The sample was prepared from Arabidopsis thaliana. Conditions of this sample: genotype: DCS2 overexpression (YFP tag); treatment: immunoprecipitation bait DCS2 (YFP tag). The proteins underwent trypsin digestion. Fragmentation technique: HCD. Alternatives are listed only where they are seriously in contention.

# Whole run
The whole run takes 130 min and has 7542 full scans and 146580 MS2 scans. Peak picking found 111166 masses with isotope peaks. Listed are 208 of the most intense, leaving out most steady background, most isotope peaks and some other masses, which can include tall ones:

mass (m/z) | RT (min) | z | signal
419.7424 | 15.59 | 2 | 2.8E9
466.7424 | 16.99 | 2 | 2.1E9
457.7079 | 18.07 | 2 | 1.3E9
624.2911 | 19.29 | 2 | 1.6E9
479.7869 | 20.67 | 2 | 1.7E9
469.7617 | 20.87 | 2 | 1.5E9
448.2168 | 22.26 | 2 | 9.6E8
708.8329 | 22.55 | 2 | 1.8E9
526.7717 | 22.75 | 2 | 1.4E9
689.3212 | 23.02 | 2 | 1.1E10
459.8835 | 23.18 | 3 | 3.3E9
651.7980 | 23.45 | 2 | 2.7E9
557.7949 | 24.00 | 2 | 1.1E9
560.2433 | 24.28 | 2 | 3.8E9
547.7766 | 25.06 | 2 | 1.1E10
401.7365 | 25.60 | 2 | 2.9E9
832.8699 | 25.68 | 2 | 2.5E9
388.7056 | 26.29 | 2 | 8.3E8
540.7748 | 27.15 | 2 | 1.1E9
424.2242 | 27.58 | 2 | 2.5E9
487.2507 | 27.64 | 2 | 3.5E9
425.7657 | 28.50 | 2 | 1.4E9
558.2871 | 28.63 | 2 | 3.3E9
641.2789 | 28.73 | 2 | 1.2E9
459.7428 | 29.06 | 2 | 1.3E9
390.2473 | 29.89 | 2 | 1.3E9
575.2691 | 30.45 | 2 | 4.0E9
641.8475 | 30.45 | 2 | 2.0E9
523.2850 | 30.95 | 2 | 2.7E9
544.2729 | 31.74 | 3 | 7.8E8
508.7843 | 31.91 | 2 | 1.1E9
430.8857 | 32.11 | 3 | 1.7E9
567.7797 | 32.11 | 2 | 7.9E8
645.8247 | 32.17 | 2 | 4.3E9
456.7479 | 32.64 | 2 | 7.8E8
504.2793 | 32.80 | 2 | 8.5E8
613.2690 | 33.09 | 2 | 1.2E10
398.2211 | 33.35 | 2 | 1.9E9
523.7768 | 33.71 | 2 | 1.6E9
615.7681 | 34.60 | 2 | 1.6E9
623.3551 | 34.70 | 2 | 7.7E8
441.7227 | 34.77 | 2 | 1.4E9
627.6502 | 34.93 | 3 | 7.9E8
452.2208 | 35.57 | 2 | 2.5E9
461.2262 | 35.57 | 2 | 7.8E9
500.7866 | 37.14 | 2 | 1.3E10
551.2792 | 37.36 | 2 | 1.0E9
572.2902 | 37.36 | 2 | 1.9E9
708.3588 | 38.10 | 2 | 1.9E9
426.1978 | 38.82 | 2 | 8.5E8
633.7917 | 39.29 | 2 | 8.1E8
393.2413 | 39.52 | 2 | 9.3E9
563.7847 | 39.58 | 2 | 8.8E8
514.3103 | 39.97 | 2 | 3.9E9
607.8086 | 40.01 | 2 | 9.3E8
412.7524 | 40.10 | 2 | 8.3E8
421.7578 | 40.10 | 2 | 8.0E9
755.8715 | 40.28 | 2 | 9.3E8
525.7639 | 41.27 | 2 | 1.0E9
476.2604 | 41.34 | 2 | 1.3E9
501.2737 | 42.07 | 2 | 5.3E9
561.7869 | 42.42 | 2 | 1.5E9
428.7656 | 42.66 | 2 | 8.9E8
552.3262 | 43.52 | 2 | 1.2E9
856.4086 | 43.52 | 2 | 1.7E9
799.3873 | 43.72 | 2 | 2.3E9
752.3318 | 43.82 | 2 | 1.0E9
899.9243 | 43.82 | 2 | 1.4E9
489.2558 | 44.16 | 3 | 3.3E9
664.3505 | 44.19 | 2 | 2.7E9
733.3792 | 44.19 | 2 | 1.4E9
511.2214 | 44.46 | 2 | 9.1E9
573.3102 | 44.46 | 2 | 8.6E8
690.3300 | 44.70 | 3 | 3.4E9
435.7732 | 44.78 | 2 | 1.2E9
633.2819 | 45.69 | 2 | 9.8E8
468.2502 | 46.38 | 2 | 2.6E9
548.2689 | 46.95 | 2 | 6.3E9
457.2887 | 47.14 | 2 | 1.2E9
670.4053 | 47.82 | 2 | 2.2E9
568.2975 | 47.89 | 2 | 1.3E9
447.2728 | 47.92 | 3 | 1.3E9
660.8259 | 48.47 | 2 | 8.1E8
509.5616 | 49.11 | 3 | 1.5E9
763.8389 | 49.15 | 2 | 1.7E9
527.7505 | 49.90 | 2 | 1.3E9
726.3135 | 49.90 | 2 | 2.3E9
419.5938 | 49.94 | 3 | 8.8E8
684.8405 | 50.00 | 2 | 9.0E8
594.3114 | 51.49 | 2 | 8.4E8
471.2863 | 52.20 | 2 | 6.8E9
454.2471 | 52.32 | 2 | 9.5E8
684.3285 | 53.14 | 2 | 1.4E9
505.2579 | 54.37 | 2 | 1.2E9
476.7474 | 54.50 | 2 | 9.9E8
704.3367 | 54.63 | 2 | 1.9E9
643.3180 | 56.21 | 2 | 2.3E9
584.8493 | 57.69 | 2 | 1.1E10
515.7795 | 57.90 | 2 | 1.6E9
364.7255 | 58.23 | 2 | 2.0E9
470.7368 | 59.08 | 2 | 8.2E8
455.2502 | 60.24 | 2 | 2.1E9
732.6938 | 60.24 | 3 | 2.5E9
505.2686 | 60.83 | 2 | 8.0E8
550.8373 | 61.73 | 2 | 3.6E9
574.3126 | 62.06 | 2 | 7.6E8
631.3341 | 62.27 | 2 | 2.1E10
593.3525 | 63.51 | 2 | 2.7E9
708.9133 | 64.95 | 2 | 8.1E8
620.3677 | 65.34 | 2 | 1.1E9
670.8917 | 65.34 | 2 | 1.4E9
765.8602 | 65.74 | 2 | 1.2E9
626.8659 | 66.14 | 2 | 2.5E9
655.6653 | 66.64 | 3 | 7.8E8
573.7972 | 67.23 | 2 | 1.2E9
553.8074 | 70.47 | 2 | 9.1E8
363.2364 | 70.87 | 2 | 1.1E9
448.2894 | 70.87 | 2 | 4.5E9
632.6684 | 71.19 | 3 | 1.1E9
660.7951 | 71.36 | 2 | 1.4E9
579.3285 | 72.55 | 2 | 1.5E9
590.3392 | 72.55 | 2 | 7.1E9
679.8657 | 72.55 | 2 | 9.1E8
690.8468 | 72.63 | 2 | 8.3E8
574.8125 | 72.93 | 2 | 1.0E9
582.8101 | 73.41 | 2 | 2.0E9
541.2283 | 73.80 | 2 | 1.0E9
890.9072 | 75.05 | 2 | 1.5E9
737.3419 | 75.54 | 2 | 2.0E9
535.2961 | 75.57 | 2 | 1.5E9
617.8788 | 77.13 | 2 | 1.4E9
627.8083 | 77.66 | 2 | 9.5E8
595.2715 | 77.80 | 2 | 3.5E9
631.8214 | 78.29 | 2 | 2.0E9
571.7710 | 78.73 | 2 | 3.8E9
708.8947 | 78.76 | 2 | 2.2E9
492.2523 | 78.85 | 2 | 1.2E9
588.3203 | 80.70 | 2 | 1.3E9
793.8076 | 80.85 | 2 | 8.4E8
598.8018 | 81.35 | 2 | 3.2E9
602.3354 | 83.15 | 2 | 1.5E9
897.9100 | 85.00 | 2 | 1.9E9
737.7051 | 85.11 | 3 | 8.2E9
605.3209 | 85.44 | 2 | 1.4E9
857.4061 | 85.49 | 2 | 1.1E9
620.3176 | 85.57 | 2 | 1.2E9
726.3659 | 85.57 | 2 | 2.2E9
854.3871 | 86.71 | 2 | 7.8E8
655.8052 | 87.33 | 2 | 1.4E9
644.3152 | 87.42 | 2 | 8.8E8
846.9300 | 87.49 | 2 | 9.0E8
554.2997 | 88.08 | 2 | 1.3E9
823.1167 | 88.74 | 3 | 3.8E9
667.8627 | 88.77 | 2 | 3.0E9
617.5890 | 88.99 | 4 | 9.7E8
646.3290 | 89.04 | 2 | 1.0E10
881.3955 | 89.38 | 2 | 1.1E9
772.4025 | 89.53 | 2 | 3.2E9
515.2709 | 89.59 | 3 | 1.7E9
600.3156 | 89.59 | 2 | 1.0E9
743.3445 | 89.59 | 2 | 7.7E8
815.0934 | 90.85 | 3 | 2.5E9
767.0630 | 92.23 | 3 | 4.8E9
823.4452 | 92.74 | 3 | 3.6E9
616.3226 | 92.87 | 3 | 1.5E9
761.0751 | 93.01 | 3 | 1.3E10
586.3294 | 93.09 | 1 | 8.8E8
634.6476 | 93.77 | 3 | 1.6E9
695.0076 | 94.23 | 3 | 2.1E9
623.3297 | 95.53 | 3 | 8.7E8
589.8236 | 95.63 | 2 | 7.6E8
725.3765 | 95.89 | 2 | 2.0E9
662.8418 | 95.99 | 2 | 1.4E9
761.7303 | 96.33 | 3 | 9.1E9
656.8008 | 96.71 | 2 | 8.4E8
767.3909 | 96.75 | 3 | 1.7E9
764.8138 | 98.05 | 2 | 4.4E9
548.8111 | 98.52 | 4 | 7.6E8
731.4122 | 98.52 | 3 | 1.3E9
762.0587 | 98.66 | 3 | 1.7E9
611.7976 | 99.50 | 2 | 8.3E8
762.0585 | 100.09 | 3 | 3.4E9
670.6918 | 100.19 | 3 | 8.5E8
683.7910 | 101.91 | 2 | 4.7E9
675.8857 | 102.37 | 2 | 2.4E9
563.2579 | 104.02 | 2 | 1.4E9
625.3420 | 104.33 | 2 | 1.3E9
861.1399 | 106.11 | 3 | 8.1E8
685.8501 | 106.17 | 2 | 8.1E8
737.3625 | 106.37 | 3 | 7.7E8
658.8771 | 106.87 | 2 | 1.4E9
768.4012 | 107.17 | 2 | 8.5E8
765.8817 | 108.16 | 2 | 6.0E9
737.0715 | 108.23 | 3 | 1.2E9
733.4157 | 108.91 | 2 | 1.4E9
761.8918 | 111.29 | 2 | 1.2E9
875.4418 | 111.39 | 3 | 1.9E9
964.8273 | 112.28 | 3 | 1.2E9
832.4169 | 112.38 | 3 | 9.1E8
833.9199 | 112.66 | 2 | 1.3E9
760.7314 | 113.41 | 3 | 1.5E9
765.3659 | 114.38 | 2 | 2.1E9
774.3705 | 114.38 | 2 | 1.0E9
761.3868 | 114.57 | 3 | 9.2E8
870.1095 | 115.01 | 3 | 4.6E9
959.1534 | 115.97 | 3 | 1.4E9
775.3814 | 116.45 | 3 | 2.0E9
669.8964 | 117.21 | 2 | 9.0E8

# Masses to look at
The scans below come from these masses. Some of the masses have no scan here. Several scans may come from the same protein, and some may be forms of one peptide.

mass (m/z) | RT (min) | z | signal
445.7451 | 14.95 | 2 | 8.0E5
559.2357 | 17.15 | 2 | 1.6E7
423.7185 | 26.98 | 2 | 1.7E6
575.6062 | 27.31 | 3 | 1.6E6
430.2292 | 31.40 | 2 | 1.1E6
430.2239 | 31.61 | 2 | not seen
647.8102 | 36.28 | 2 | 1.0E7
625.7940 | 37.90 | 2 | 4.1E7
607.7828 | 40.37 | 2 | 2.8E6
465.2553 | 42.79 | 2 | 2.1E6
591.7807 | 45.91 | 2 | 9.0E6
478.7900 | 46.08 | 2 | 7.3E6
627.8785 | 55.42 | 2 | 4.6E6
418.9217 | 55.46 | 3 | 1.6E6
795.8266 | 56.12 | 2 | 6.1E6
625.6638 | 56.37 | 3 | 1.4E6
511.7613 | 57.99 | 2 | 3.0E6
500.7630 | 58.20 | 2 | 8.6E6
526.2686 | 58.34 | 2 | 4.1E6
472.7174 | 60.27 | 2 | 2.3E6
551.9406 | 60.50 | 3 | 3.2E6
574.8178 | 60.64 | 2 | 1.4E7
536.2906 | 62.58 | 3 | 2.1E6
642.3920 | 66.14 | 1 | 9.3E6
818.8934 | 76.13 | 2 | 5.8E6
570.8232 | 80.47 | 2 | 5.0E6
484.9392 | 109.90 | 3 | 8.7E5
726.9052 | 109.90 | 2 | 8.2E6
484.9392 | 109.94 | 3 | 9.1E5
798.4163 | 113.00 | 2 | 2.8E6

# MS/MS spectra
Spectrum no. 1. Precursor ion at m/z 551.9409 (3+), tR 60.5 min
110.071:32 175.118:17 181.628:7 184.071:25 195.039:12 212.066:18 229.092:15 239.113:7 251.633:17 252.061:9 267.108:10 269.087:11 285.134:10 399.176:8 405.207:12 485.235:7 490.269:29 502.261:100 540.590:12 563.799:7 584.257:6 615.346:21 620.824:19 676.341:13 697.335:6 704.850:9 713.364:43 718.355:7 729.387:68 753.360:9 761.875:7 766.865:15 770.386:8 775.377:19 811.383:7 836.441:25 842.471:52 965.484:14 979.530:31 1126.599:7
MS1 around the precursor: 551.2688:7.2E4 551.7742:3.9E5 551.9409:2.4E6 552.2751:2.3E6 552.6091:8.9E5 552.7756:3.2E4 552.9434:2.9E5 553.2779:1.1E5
Peak assignments:
| m/z | ion |
|---|---|
| 175.118 | y(1) +R |
| 405.207 | y(3) +TE |
| 502.261 | y(4) +P |
| 251.633 | y(4)^2 |
| 615.346 | y(5) +L |
| 729.387 | y(6) +N |
| 842.471 | y(7) +I |
| 979.530 | y(8) +H |
| 490.269 | y(8)^2 |
| 1126.599 | y(9) +F |
| 563.799 | y(9)^2 |
| 620.824 | y(10)^2 +N |
| 713.364 | y(12)^2 +GQ |
| 770.386 | y(13)^2 +N |
| 229.092 | b(2) +NN |
| 485.235 | y(4)-17 |
| 676.341 | y(11)-17^2 |
| 704.850 | y(12)-17^2 |
| 761.875 | y(13)-17^2 |
| 212.066 | b(2)-17 |
| 269.087 | b(3)-17 |
| 285.134 | internal-FH |
| 399.176 | internal-NFH |
| 110.071 | Imm-H |
Matches:
1. NNGQNFHINLPTER (confidence 99%)

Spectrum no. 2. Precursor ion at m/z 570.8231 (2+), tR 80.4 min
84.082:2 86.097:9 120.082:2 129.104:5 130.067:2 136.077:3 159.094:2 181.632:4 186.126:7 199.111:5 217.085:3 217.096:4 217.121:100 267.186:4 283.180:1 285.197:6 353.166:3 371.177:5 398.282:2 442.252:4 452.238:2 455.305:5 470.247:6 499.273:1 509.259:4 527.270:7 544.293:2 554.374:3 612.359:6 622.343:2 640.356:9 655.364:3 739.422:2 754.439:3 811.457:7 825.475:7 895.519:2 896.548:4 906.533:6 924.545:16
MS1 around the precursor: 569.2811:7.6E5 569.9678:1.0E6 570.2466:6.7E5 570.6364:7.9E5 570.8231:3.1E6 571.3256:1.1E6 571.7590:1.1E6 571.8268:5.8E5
Peak assignments:
| m/z | ion |
|---|---|
| 217.121 | y(2) +PT |
| 186.126 | b(2) +GK |
| 285.197 | b(3) +V |
| 655.364 | b(6) +PSW |
| 754.439 | b(7) +V |
| 811.457 | b(8) +G |
| 924.545 | b(9) +I |
| 199.111 | y(2)-18 |
| 267.186 | b(3)-18 |
| 906.533 | b(9)-18 |
| 896.548 | a(9) |
| 353.166 | internal-PSW-18 |
| 371.177 | internal-PSW |
| 470.247 | internal-VPSW |
| 527.270 | internal-PSWVG |
| 640.356 | internal-PSWVGI |
| 84.082 | Imm-K-17 |
| 86.097 | Imm-L/I |
| 159.094 | Imm-W |
Matches:
1. GKVPSWVGIPT (confidence 99%)

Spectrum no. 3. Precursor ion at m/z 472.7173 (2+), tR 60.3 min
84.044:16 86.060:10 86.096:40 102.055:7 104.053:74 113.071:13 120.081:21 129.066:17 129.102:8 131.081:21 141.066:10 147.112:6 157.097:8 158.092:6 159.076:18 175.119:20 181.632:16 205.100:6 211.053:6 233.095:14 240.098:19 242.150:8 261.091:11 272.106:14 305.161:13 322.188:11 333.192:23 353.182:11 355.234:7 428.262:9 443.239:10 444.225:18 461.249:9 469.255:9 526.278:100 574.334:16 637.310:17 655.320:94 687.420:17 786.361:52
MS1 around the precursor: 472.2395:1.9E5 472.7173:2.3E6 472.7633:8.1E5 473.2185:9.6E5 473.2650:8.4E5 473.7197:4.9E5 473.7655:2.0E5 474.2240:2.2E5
Peak assignments:
| m/z | ion |
|---|---|
| 175.119 | y(1) +R |
| 322.188 | y(2) +F |
| 469.255 | y(3) +F |
| 526.278 | y(4) +G |
| 655.320 | y(5) +E |
| 786.361 | y(6) +M |
| 159.076 | b(2) +GT |
| 158.092 | y(1)-17 |
| 305.161 | y(2)-17 |
| 637.310 | y(5)-18 |
| 141.066 | b(2)-18 |
| 272.106 | b(3)-18 |
| 131.081 | a(2) |
| 205.100 | internal-TM-28 |
| 233.095 | internal-TM |
| 261.091 | internal-ME |
| 84.044 | Imm-E-18 |
| 102.055 | Imm-E |
| 104.053 | Imm-M |
| 120.081 | Imm-F |
Matches:
1. GTMEGFFR (confidence 99%)

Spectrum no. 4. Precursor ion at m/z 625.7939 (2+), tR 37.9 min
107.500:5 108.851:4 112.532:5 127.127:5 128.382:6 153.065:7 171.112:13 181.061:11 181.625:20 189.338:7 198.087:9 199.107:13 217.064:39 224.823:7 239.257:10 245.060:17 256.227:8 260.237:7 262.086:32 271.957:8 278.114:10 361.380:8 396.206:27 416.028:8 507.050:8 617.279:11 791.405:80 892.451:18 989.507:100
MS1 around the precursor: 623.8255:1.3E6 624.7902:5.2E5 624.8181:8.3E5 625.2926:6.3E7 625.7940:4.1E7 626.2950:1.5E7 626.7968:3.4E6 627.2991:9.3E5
Peak assignments:
| m/z | ion |
|---|---|
| 791.405 | y(7) |
| 396.206 | y(7)^2 |
| 892.451 | y(8) +T |
| 989.507 | y(9) +P |
| 262.086 | b(2) +M(+15.99)N |
| 198.087 | b(2)-64 |
| 245.060 | b(2)-17 |
| 617.279 | precursor-17^2 |
| 171.112 | internal-PT-28 |
| 199.107 | internal-PT |
Matches:
1. M(+15.99)NPTPAETFAR (confidence 90%)

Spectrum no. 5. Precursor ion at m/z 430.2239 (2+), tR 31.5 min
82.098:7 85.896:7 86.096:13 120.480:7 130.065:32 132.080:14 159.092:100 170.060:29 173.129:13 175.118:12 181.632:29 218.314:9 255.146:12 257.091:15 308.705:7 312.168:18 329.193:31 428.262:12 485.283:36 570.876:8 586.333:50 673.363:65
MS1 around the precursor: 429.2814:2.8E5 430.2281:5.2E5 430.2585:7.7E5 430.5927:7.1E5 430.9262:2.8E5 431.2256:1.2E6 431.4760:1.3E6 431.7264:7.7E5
Peak assignments:
| m/z | ion |
|---|---|
| 175.118 | y(1) +R |
| 329.193 | y(3) +GP |
| 428.262 | y(4) +V |
| 485.283 | y(5) +G |
| 586.333 | y(6) +T |
| 673.363 | y(7) +S |
| 255.146 | y(2)-17 |
| 312.168 | y(3)-17 |
| 159.092 | Imm-W |
Matches:
1. WSTGVGPR (confidence 99%)

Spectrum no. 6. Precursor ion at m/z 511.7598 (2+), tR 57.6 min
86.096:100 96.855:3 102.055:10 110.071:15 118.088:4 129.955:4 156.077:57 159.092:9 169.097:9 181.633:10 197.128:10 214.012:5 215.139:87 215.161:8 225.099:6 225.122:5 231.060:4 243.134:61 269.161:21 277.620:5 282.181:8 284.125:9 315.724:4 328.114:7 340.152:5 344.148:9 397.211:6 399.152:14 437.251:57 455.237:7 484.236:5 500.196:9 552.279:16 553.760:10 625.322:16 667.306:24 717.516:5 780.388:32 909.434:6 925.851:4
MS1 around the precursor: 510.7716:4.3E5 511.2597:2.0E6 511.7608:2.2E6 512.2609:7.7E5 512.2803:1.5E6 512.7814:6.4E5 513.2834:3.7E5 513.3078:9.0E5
Peak assignments:
| m/z | ion |
|---|---|
| 156.077 | y(1) +H |
| 269.161 | y(2) +I |
| 437.251 | y(4) +PA |
| 552.279 | y(5) +D |
| 667.306 | y(6) +D |
| 780.388 | y(7) +I |
| 909.434 | y(8) +E |
| 243.134 | b(2) +LE |
| 225.122 | b(2)-18 |
| 215.139 | a(2) |
| 169.097 | internal-PA |
| 231.060 | internal-DD |
| 282.181 | internal-PAI |
| 284.125 | internal-DPA |
| 328.114 | internal-DDP |
| 344.148 | internal-IDD |
| 397.211 | internal-DPAI |
| 399.152 | internal-DDPA |
| 86.096 | Imm-L/I |
| 102.055 | Imm-E |
| 110.071 | Imm-H |
Matches:
1. LEIDDPAIH (confidence 99%)

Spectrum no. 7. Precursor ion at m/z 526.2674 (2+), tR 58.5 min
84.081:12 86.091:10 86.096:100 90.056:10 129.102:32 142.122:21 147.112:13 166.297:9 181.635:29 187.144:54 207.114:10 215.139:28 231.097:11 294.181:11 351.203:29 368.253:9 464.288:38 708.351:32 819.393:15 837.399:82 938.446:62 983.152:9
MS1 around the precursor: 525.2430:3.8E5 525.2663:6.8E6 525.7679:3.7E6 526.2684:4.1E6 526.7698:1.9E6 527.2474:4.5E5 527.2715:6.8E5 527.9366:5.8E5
Peak assignments:
| m/z | ion |
|---|---|
| 147.112 | y(1) +K |
| 294.181 | y(2) +F |
| 351.203 | y(3) +G |
| 464.288 | y(4) +L |
| 708.351 | y(6) +ED |
| 837.399 | y(7) +E |
| 938.446 | y(8) +T |
| 215.139 | b(2) +LT |
| 129.102 | y(1)-18 |
| 819.393 | y(7)-18 |
| 187.144 | a(2) |
| 231.097 | internal-TE |
| 84.081 | Imm-K-17 |
| 86.096 | Imm-L/I |
Matches:
1. LTEEDLGFK (confidence 99%)

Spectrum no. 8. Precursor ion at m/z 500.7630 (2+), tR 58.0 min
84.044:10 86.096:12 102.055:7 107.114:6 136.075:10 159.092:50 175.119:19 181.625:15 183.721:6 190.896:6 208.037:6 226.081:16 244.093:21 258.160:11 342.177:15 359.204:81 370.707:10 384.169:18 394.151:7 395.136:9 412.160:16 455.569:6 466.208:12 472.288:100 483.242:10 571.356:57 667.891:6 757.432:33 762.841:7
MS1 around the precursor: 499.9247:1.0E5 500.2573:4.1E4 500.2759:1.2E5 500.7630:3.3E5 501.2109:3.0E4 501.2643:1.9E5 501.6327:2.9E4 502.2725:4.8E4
Peak assignments:
| m/z | ion |
|---|---|
| 175.119 | y(1) +R |
| 359.204 | y(3) +PS |
| 472.288 | y(4) +L |
| 571.356 | y(5) +V |
| 757.432 | y(6) +W |
| 244.093 | b(2) +EN |
| 342.177 | y(3)-17 |
| 370.707 | y(6)-17^2 |
| 226.081 | b(2)-18 |
| 412.160 | b(3)-18 |
| 102.055 | a(1) |
| 84.044 | Imm-E-18 |
| 86.096 | Imm-L/I |
| 159.092 | Imm-W |
Matches:
1. ENWVLPSR (confidence 99%)

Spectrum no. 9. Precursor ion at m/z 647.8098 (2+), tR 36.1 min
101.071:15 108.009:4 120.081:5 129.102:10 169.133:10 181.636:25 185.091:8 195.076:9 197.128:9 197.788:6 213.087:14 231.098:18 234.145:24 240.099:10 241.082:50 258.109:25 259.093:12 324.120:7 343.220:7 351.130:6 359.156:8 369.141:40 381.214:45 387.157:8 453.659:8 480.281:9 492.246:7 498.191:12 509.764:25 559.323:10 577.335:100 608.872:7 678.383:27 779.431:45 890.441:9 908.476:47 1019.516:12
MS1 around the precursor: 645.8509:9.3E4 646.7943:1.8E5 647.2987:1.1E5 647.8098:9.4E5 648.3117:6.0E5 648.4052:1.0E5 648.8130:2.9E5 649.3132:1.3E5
Peak assignments:
| m/z | ion |
|---|---|
| 234.145 | y(2) +SK |
| 381.214 | y(3) +F |
| 480.281 | y(4) +V |
| 577.335 | y(5) +P |
| 678.383 | y(6) +T |
| 779.431 | y(7) +T |
| 908.476 | y(8) +E |
| 259.093 | b(2) +EE |
| 129.102 | y(1)-18 |
| 559.323 | y(5)-18 |
| 509.764 | y(9)-18^2 |
| 241.082 | b(2)-18 |
| 369.141 | b(3)-18 |
| 231.098 | a(2) |
| 359.156 | a(3) |
| 169.133 | internal-PV-28 |
| 197.128 | internal-PV |
| 240.099 | internal-EQ-18 |
| 258.109 | internal-EQ |
| 101.071 | Imm-Q |
| 120.081 | Imm-F |
Matches:
1. EEQETTPVFSK (confidence 99%)

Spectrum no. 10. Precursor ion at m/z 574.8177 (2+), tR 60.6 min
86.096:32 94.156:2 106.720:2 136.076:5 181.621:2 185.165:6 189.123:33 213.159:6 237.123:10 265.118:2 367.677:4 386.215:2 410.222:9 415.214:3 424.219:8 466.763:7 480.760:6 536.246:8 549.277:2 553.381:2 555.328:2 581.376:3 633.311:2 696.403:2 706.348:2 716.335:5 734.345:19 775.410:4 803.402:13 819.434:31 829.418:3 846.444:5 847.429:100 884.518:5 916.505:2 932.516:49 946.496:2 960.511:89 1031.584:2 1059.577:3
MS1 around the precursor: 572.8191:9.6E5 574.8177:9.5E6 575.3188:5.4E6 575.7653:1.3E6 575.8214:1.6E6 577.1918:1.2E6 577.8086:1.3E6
Peak assignments:
| m/z | ion |
|---|---|
| 189.123 | y(2) +VA |
| 884.518 | y(8) |
| 265.118 | b(2) +TY |
| 536.246 | b(4) +DR |
| 734.345 | b(6) +PT |
| 367.677 | b(6)^2 |
| 847.429 | b(7) +I |
| 424.219 | b(7)^2 |
| 960.511 | b(8) +I |
| 480.760 | b(8)^2 |
| 1059.577 | b(9) +V |
| 716.335 | b(6)-18 |
| 829.418 | b(7)-18 |
| 415.214 | b(7)-18^2 |
| 237.123 | a(2) |
| 706.348 | a(6) |
| 819.434 | a(7) |
| 932.516 | a(8) |
| 1031.584 | a(9) |
| 185.165 | internal-IV-28 |
| 213.159 | internal-IV |
| 86.096 | Imm-L/I |
| 136.076 | Imm-Y |
Matches:
1. TYDRPTIIVA (confidence 99%)

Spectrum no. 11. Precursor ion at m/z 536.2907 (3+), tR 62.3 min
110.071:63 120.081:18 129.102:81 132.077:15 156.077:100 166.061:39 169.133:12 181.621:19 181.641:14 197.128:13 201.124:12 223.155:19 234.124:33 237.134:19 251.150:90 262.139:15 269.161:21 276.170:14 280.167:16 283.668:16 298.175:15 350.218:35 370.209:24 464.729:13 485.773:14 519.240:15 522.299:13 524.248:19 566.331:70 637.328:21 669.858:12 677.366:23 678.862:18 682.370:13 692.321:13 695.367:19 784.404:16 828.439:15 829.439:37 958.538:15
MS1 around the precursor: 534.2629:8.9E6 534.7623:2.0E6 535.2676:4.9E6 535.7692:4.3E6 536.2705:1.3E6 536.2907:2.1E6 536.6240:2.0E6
Peak assignments:
| m/z | ion |
|---|---|
| 156.077 | y(1) +H |
| 269.161 | y(2) +L |
| 370.209 | y(3) +T |
| 566.331 | y(5) +PV |
| 283.668 | y(5)^2 |
| 695.367 | y(6) +E |
| 485.773 | y(8)^2 +FK |
| 678.862 | y(12)^2 |
| 251.150 | b(2) +IH |
| 350.218 | b(3) +V |
| 522.299 | b(5) +AT |
| 637.328 | b(6) +D |
| 784.404 | b(7) +F |
| 669.858 | b(12)^2 |
| 677.366 | y(6)-18 |
| 223.155 | a(2) |
| 169.133 | internal-PV-28 |
| 197.128 | internal-PV |
| 201.124 | internal-VT |
| 237.134 | internal-HV |
| 276.170 | internal-FK |
| 280.167 | internal-PVT-18 |
| 298.175 | internal-PVT |
| 110.071 | Imm-H |
| 120.081 | Imm-F |
Matches:
1. IHVATDFKEPVTLH (confidence 99%)

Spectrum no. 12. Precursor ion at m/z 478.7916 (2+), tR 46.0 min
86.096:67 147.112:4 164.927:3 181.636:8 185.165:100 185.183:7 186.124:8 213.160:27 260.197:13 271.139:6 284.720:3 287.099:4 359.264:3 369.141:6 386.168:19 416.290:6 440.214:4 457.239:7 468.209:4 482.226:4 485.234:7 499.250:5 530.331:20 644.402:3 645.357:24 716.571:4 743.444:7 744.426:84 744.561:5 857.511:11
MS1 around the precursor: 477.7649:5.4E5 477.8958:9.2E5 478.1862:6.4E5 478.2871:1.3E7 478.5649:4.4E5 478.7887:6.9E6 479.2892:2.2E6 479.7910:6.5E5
Peak assignments:
| m/z | ion |
|---|---|
| 147.112 | y(1) +K |
| 260.197 | y(2) +L |
| 359.264 | y(3) +V |
| 416.290 | y(4) +G |
| 530.331 | y(5) +N |
| 645.357 | y(6) +D |
| 744.426 | y(7) +V |
| 857.511 | y(8) +I |
| 213.160 | b(2) +VI |
| 185.165 | a(2) |
| 271.139 | internal-NGV |
| 287.099 | internal-DNG |
| 386.168 | internal-VDNG |
| 86.096 | Imm-L/I |
Matches:
1. VIVDNGVLK (confidence 99%)

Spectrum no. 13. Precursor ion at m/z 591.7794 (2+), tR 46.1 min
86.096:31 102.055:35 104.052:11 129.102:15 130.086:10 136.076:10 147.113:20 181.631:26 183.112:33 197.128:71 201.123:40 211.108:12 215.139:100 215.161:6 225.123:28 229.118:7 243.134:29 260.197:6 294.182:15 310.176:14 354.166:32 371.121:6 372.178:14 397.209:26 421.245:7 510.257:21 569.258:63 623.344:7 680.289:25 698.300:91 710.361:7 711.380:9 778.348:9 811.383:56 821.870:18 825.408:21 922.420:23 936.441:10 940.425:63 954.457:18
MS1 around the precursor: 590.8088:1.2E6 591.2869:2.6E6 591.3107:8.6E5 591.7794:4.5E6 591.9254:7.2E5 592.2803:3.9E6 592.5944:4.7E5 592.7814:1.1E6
Peak assignments:
| m/z | ion |
|---|---|
| 147.113 | y(1) +K |
| 310.176 | y(2) +Y |
| 397.209 | y(3) +S |
| 569.258 | y(5) +GD |
| 698.300 | y(6) +E |
| 811.383 | y(7) +I |
| 940.425 | y(8) +E |
| 243.134 | b(2) +EL |
| 372.178 | b(3) +E |
| 129.102 | y(1)-18 |
| 130.086 | y(1)-17 |
| 680.289 | y(6)-18 |
| 922.420 | y(8)-18 |
| 225.123 | b(2)-18 |
| 354.166 | b(3)-18 |
| 102.055 | a(1) |
| 215.139 | a(2) |
| 86.096 | Imm-L/I |
| 136.076 | Imm-Y |
Matches:
1. ELEIEGDSYK (confidence 99%)

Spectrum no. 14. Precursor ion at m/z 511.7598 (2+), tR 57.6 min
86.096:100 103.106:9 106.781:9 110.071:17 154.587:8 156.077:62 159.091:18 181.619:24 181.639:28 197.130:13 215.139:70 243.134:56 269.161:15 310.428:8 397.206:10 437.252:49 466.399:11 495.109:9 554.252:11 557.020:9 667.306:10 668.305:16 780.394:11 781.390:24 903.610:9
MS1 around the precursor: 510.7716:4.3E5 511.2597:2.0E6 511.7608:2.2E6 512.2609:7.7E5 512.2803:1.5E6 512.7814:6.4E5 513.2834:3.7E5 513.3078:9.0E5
The same precursor as scan 6 and at about the same time. Shared peaks include scan 6's b(2), y(1), y(2), y(4), y(6) and y(7).
Peak assignments:
| m/z | ion |
|---|---|
| 156.077 | y(1) +H |
| 269.161 | y(2) +I |
| 437.252 | y(4) +PA |
| 667.306 | y(6) +DD |
| 780.394 | y(7) +I |
| 243.134 | b(2) +LE |
| 215.139 | a(2) |
| 397.206 | internal-DPAI |
| 86.096 | Imm-L/I |
| 110.071 | Imm-H |
Matches:
1. LEIDDPAIH (confidence 99%)

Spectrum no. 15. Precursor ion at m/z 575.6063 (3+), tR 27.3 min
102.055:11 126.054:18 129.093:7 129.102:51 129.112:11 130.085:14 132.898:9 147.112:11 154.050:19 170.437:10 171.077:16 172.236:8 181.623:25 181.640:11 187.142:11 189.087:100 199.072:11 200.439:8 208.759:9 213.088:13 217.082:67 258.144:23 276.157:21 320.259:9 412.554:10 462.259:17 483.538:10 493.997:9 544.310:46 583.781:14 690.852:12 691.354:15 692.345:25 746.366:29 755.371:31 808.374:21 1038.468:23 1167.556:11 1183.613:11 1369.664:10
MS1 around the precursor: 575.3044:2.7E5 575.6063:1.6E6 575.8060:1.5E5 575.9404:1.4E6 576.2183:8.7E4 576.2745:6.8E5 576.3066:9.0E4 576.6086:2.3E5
Peak assignments: nothing assigned
Matches: no peptide assigned

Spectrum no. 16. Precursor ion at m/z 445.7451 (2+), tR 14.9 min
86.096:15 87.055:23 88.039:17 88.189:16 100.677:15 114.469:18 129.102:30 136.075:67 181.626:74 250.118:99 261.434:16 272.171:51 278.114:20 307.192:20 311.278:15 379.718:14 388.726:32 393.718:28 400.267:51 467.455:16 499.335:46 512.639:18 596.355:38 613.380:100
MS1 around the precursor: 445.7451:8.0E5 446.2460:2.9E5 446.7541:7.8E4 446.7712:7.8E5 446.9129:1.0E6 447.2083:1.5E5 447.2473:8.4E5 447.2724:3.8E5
Peak assignments:
| m/z | ion |
|---|---|
| 272.171 | y(2) +PR |
| 400.267 | y(3) +K |
| 499.335 | y(4) +V |
| 613.380 | y(5) +N |
| 307.192 | y(5)^2 |
| 388.726 | y(6)^2 +Y |
| 278.114 | b(2) +NY |
| 596.355 | y(5)-17 |
| 87.055 | a(1) |
| 250.118 | a(2) |
| 136.075 | Imm-Y |
Matches:
1. NYNVKPR (confidence 99%)

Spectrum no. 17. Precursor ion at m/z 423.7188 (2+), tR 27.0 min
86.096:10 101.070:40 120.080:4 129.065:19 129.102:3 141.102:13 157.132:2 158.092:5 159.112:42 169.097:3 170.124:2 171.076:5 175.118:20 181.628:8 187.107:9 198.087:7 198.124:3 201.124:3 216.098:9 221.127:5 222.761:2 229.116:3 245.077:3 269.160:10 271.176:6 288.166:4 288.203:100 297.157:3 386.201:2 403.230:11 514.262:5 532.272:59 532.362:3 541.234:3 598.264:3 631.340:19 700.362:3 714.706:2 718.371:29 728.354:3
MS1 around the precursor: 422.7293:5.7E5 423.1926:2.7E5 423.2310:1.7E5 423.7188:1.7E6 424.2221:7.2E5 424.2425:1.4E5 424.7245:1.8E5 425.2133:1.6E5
Peak assignments:
| m/z | ion |
|---|---|
| 175.118 | y(1) +R |
| 288.203 | y(2) +L |
| 403.230 | y(3) +D |
| 532.272 | y(4) +E |
| 631.340 | y(5) +V |
| 718.371 | y(6) +S |
| 129.065 | b(2) +GA |
| 216.098 | b(3) +S |
| 158.092 | y(1)-17 |
| 271.176 | y(2)-17 |
| 386.201 | y(3)-17 |
| 514.262 | y(4)-18 |
| 700.362 | y(6)-18 |
| 198.087 | b(3)-18 |
| 297.157 | b(4)-18 |
| 101.070 | a(2) |
| 159.112 | internal-SV-28 |
| 169.097 | internal-SV-18 |
| 187.107 | internal-SV |
| 201.124 | internal-VE-28 |
| 229.116 | internal-VE |
| 245.077 | internal-ED |
| 86.096 | Imm-L/I |
Matches:
1. GASVEDLR (confidence 99%)

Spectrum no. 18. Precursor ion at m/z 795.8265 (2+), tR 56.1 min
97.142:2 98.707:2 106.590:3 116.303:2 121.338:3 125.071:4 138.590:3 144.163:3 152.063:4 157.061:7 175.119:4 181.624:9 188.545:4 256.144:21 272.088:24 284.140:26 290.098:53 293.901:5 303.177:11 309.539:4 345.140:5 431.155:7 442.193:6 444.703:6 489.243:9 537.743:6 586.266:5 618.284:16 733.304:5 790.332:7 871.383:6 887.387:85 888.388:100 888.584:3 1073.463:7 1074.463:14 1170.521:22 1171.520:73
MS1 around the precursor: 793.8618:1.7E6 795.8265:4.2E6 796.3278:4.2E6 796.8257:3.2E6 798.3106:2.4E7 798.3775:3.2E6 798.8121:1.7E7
Peak assignments:
| m/z | ion |
|---|---|
| 175.119 | y(1) +R |
| 303.177 | y(2) +Q |
| 489.243 | y(4) +GE |
| 618.284 | y(5) +E |
| 733.304 | y(6) +D |
| 790.332 | y(7) +G |
| 887.387 | y(8) +P |
| 1073.463 | y(9) +W |
| 1170.521 | y(10) +P |
| 290.098 | b(3) +SSD |
| 157.061 | b(2)-18 |
| 272.088 | b(3)-18 |
| 256.144 | internal-PW-28 |
| 284.140 | internal-PW |
Matches:
1. SSDMPWPGDEGEQR (confidence 99%)

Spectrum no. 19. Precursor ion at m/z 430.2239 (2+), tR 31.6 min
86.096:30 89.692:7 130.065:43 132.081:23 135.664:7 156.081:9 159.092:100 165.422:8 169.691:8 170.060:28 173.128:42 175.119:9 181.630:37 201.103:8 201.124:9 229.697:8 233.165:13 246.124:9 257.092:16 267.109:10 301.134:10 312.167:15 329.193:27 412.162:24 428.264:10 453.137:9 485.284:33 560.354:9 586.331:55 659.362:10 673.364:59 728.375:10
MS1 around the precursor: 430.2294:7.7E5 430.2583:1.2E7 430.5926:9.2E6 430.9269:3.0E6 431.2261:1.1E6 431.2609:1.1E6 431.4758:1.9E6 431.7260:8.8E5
Same precursor as scan 5 and at about the same time. The peaks in common include that scan's y(1), y(3), y(4), y(5), y(6) and y(7).
Peak assignments:
| m/z | ion |
|---|---|
| 175.119 | y(1) +R |
| 329.193 | y(3) +GP |
| 428.264 | y(4) +V |
| 485.284 | y(5) +G |
| 586.331 | y(6) +T |
| 673.364 | y(7) +S |
| 312.167 | y(3)-17 |
| 246.124 | a(2) |
| 159.092 | Imm-W |
Matches:
1. WSTGVGPR (confidence 99%)

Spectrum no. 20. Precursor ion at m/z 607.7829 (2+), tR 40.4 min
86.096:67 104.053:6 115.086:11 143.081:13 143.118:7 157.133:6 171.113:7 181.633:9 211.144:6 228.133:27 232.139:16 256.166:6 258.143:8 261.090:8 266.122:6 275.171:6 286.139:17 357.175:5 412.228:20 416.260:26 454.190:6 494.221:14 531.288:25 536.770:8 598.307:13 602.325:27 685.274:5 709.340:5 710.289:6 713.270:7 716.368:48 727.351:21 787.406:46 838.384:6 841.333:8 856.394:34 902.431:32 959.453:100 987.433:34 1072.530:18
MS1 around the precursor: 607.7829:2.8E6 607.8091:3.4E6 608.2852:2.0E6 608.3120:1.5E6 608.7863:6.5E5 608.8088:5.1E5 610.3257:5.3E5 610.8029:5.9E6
Peak assignments:
| m/z | ion |
|---|---|
| 275.171 | y(2) +QK |
| 412.228 | y(3) +H |
| 598.307 | y(4) +W |
| 727.351 | y(5) +E |
| 856.394 | y(6) +E |
| 987.433 | y(7) +M |
| 494.221 | y(7)^2 |
| 228.133 | b(3) +GGI |
| 258.143 | y(2)-17 |
| 709.340 | y(5)-18 |
| 838.384 | y(6)-18 |
| 86.096 | Imm-L/I |
| 104.053 | Imm-M |
Matches:
1. GGIMEEWHQK (confidence 99%)

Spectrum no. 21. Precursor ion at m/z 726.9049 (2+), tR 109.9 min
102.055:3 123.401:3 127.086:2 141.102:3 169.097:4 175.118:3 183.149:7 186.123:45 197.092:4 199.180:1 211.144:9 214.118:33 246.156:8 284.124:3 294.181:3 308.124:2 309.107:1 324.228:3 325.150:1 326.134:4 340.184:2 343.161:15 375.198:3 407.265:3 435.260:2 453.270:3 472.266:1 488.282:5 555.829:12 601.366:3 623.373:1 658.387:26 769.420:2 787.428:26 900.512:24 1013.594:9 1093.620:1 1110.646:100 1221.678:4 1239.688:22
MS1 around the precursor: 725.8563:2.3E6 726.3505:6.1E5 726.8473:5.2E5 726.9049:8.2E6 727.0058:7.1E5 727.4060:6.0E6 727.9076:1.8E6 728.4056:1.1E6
Peak assignments:
| m/z | ion |
|---|---|
| 175.118 | y(1) +R |
| 246.156 | y(2) +A |
| 375.198 | y(3) +E |
| 488.282 | y(4) +L |
| 601.366 | y(5) +L |
| 658.387 | y(6) +G |
| 787.428 | y(7) +E |
| 900.512 | y(8) +L |
| 1013.594 | y(9) +L |
| 1110.646 | y(10) +P |
| 555.829 | y(10)^2 |
| 1239.688 | y(11) +E |
| 214.118 | b(2) +NV |
| 343.161 | b(3) +E |
| 769.420 | y(7)-18 |
| 1093.620 | y(10)-17 |
| 1221.678 | y(11)-18 |
| 197.092 | b(2)-17 |
| 325.150 | b(3)-18 |
| 326.134 | b(3)-17 |
| 186.123 | a(2) |
| 183.149 | internal-PL-28 |
| 211.144 | internal-PL |
| 324.228 | internal-PLL |
| 340.184 | internal-EPL |
| 453.270 | internal-EPLL |
| 623.373 | internal-PLLEGL |
| 102.055 | Imm-E |
Matches:
1. NVEPLLEGLLEAR (confidence 99%)

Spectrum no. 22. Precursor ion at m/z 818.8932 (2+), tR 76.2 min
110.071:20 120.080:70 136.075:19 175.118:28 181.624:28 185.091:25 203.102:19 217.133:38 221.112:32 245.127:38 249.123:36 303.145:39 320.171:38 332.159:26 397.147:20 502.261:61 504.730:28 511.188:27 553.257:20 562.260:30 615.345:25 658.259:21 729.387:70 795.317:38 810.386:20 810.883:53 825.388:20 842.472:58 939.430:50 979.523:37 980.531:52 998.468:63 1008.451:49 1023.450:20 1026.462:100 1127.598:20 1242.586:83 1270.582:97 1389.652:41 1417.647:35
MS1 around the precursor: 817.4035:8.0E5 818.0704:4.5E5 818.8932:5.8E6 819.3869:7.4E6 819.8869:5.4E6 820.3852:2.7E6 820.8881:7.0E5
Peak assignments:
| m/z | ion |
|---|---|
| 175.118 | y(1) +R |
| 502.261 | y(4) +PTE |
| 615.345 | y(5) +L |
| 729.387 | y(6) +N |
| 842.472 | y(7) +I |
| 979.523 | y(8) +H |
| 397.147 | b(4) |
| 511.188 | b(5) +N |
| 658.259 | b(6) +F |
| 795.317 | b(7) +H |
| 810.386 | precursor-17^2 |
| 110.071 | Imm-H |
| 120.080 | Imm-F |
Matches:
1. N(-17.03)NGQNFHINLPTER (confidence 25%)
2. NN(-17.03)GQNFHINLPTER (confidence 25%)
3. NNGQN(-17.03)FHINLPTER (confidence 15%)
4. NNGQ(-17.03)NFHINLPTER (confidence 10%)

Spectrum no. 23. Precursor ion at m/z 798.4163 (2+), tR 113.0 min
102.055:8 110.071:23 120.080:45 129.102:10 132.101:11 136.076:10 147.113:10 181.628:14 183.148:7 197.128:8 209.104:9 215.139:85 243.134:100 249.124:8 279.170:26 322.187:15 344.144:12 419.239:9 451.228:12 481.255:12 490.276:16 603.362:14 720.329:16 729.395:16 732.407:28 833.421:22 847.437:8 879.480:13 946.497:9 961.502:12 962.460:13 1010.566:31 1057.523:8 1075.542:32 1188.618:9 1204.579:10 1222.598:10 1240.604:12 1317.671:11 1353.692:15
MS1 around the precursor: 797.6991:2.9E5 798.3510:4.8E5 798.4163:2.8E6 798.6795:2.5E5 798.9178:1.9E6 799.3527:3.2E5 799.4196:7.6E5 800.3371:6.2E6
Compared with scan 6, the neutral mass is about 573.31 Da heavier. Shared peaks include that scan's b(2). Moved by the same mass: that scan's y(1) to 729.395 (y(6) here), y(4) to 1010.566 (y(9) here), y(6) to 1240.604 (y(11) here), y(7) to 1353.692 (y(12) here).
Peak assignments:
| m/z | ion |
|---|---|
| 132.101 | y(1) +L |
| 279.170 | y(2) +F |
| 729.395 | y(6) |
| 1010.566 | y(9) +PAI |
| 1240.604 | y(11) +DD |
| 1353.692 | y(12) +I |
| 243.134 | b(2) +LE |
| 1075.542 | b(10) |
| 1188.618 | b(11) +I |
| 1317.671 | b(12) +E |
| 1222.598 | y(11)-18 |
| 1057.523 | b(10)-18 |
| 215.139 | a(2) |
| 209.104 | internal-HA |
| 322.187 | internal-AIH |
| 344.144 | internal-IDD |
| 419.239 | internal-PAIH |
| 451.228 | internal-HAIE |
| 490.276 | internal-PAIHA |
| 603.362 | internal-PAIHAI |
| 102.055 | Imm-E |
| 110.071 | Imm-H |
| 120.080 | Imm-F |
Matches:
1. LEIDDPAIHAIEFL (confidence 99%)

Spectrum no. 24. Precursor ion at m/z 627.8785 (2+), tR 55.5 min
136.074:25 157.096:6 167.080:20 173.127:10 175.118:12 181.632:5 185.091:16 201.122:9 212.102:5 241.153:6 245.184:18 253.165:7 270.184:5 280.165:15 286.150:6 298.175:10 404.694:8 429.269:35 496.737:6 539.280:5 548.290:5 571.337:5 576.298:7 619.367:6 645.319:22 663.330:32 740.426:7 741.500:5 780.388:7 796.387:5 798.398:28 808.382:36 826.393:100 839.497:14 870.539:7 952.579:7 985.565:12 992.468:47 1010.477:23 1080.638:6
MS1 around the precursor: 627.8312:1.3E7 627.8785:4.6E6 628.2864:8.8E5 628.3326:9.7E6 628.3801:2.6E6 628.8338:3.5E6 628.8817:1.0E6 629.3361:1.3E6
Peak assignments:
| m/z | ion |
|---|---|
| 175.118 | y(1) +R |
| 741.500 | y(6) |
| 870.539 | y(7) +E |
| 985.565 | y(8) +D |
| 571.337 | y(9)^2 +R |
| 740.426 | b(6) |
| 839.497 | b(7) +V |
| 952.579 | b(8) +I |
| 1080.638 | b(9) +Q |
| 286.150 | y(2)-17 |
| 253.165 | b(2)-17 |
| 619.367 | precursor-17^2 |
Matches:
1. IRDEILVIQR (confidence 99%)

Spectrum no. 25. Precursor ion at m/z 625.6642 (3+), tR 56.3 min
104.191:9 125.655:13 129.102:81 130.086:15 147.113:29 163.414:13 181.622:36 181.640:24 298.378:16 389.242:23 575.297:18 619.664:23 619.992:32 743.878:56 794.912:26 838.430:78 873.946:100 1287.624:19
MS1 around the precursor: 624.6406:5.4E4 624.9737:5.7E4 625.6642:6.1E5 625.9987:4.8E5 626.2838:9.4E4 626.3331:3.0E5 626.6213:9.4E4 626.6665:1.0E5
Peak assignments:
| m/z | ion |
|---|---|
| 147.113 | y(1) +K |
| 389.242 | y(3) +LE |
| 794.912 | y(15)^2 |
| 838.430 | y(16)^2 +S |
| 873.946 | y(17)^2 +A |
| 743.878 | b(15)^2 |
| 129.102 | y(1)-18 |
| 130.086 | y(1)-17 |
| 619.664 | precursor-18^3 |
| 619.992 | precursor-17^3 |
Matches:
1. KASSGSADRDVILADLEK (confidence 90%)

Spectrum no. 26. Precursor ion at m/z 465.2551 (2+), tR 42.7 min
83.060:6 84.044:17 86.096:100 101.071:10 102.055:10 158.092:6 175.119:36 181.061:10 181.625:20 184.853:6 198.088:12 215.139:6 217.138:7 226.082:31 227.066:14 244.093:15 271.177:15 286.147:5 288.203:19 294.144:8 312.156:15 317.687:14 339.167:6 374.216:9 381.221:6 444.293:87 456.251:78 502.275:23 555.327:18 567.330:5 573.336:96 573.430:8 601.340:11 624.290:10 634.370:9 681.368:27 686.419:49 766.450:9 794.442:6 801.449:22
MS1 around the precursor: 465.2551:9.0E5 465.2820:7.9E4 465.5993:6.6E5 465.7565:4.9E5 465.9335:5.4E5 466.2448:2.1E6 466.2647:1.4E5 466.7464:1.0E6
Peak assignments:
| m/z | ion |
|---|---|
| 175.119 | y(1) +R |
| 288.203 | y(2) +I |
| 444.293 | y(4) +GV |
| 573.336 | y(5) +E |
| 686.419 | y(6) +I |
| 801.449 | y(7) +D |
| 244.093 | b(2) +QD |
| 158.092 | y(1)-17 |
| 271.177 | y(2)-17 |
| 555.327 | y(5)-18 |
| 226.082 | b(2)-18 |
| 227.066 | b(2)-17 |
| 339.167 | b(3)-18 |
| 101.071 | a(1) |
| 456.251 | precursor-18^2 |
| 84.044 | Imm-E-18 |
| 86.096 | Imm-L/I |
| 102.055 | Imm-E |
Matches:
1. QDIEGVIR (confidence 99%)

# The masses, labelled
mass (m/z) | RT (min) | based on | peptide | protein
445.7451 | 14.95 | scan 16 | NYNVKPR | GWD1 (or a close relative)
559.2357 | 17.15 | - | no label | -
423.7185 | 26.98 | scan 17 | GASVEDLR | GWD1
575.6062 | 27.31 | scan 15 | no label | -
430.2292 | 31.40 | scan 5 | WSTGVGPR | IQM3
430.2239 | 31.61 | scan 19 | WSTGVGPR | IQM3
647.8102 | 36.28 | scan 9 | EEQETTPVFSK | GWD1
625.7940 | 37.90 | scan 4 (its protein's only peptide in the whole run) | M(+15.99)NPTPAETFAR | hypothetical protein (A0A7G2F6F4) (rests on one peptide)
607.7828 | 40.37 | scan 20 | GGIMEEWHQK | GWD1
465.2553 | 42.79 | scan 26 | QDIEGVIR | GWD1
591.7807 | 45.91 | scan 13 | ELEIEGDSYK | GWD1
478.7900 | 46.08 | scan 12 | VIVDNGVLK | IQM3
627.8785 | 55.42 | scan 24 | IRDEILVIQR | GWD1 (or a close relative)
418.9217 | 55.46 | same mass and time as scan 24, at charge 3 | IRDEILVIQR | GWD1 (or a close relative)
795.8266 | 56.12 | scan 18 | SSDMPWPGDEGEQR | GWD1
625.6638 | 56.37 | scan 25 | KASSGSADRDVILADLEK | DBP
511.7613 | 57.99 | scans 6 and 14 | LEIDDPAIH | GWD1
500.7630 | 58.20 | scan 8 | ENWVLPSR | GWD1
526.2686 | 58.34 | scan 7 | LTEEDLGFK | PATL6
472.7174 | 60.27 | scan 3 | GTMEGFFR | PCS1
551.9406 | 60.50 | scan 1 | NNGQNFHINLPTER | GWD1
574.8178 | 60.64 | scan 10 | TYDRPTIIVA | GWD1
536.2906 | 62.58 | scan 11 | IHVATDFKEPVTLH | GWD1
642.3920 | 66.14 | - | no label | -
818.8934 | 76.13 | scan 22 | N(-17.03)NGQNFHINLPTER (only a guess) | GWD1, if the peptide is right
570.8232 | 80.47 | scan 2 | GKVPSWVGIPT | GWD1
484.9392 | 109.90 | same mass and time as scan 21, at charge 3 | NVEPLLEGLLEAR | GWD1
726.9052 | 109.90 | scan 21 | NVEPLLEGLLEAR | GWD1
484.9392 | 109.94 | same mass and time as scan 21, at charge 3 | NVEPLLEGLLEAR | GWD1
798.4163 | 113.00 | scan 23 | LEIDDPAIHAIEFL | GWD1

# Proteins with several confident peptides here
- Scans 1, 2, 6, 8, 9, 10, 11, 13, 14, 16, 17, 18, 20, 21, 23, 24 and 26: 16 peptides of Alpha-glucan water dikinase 1, chloroplastic (GWD1, Q9SAC6). These scans cover residues 130-137, 165-178, 190-203, 255-262, 349-359, 382-395, 443-452, 554-560, 606-615, 621-630, 762-774, 968-977, 1105-1115, 1181-1194 and 1379-1386 of its 1399 residues. 2 of the peptides could also come from a close relative. Scan 22 may belong here too.
- Scans 5, 12 and 19: 2 peptides of IQ domain-containing protein IQM3 (IQM3, Q9LFA4). These scans cover residues 268-276 and 411-418 of its 456 residues.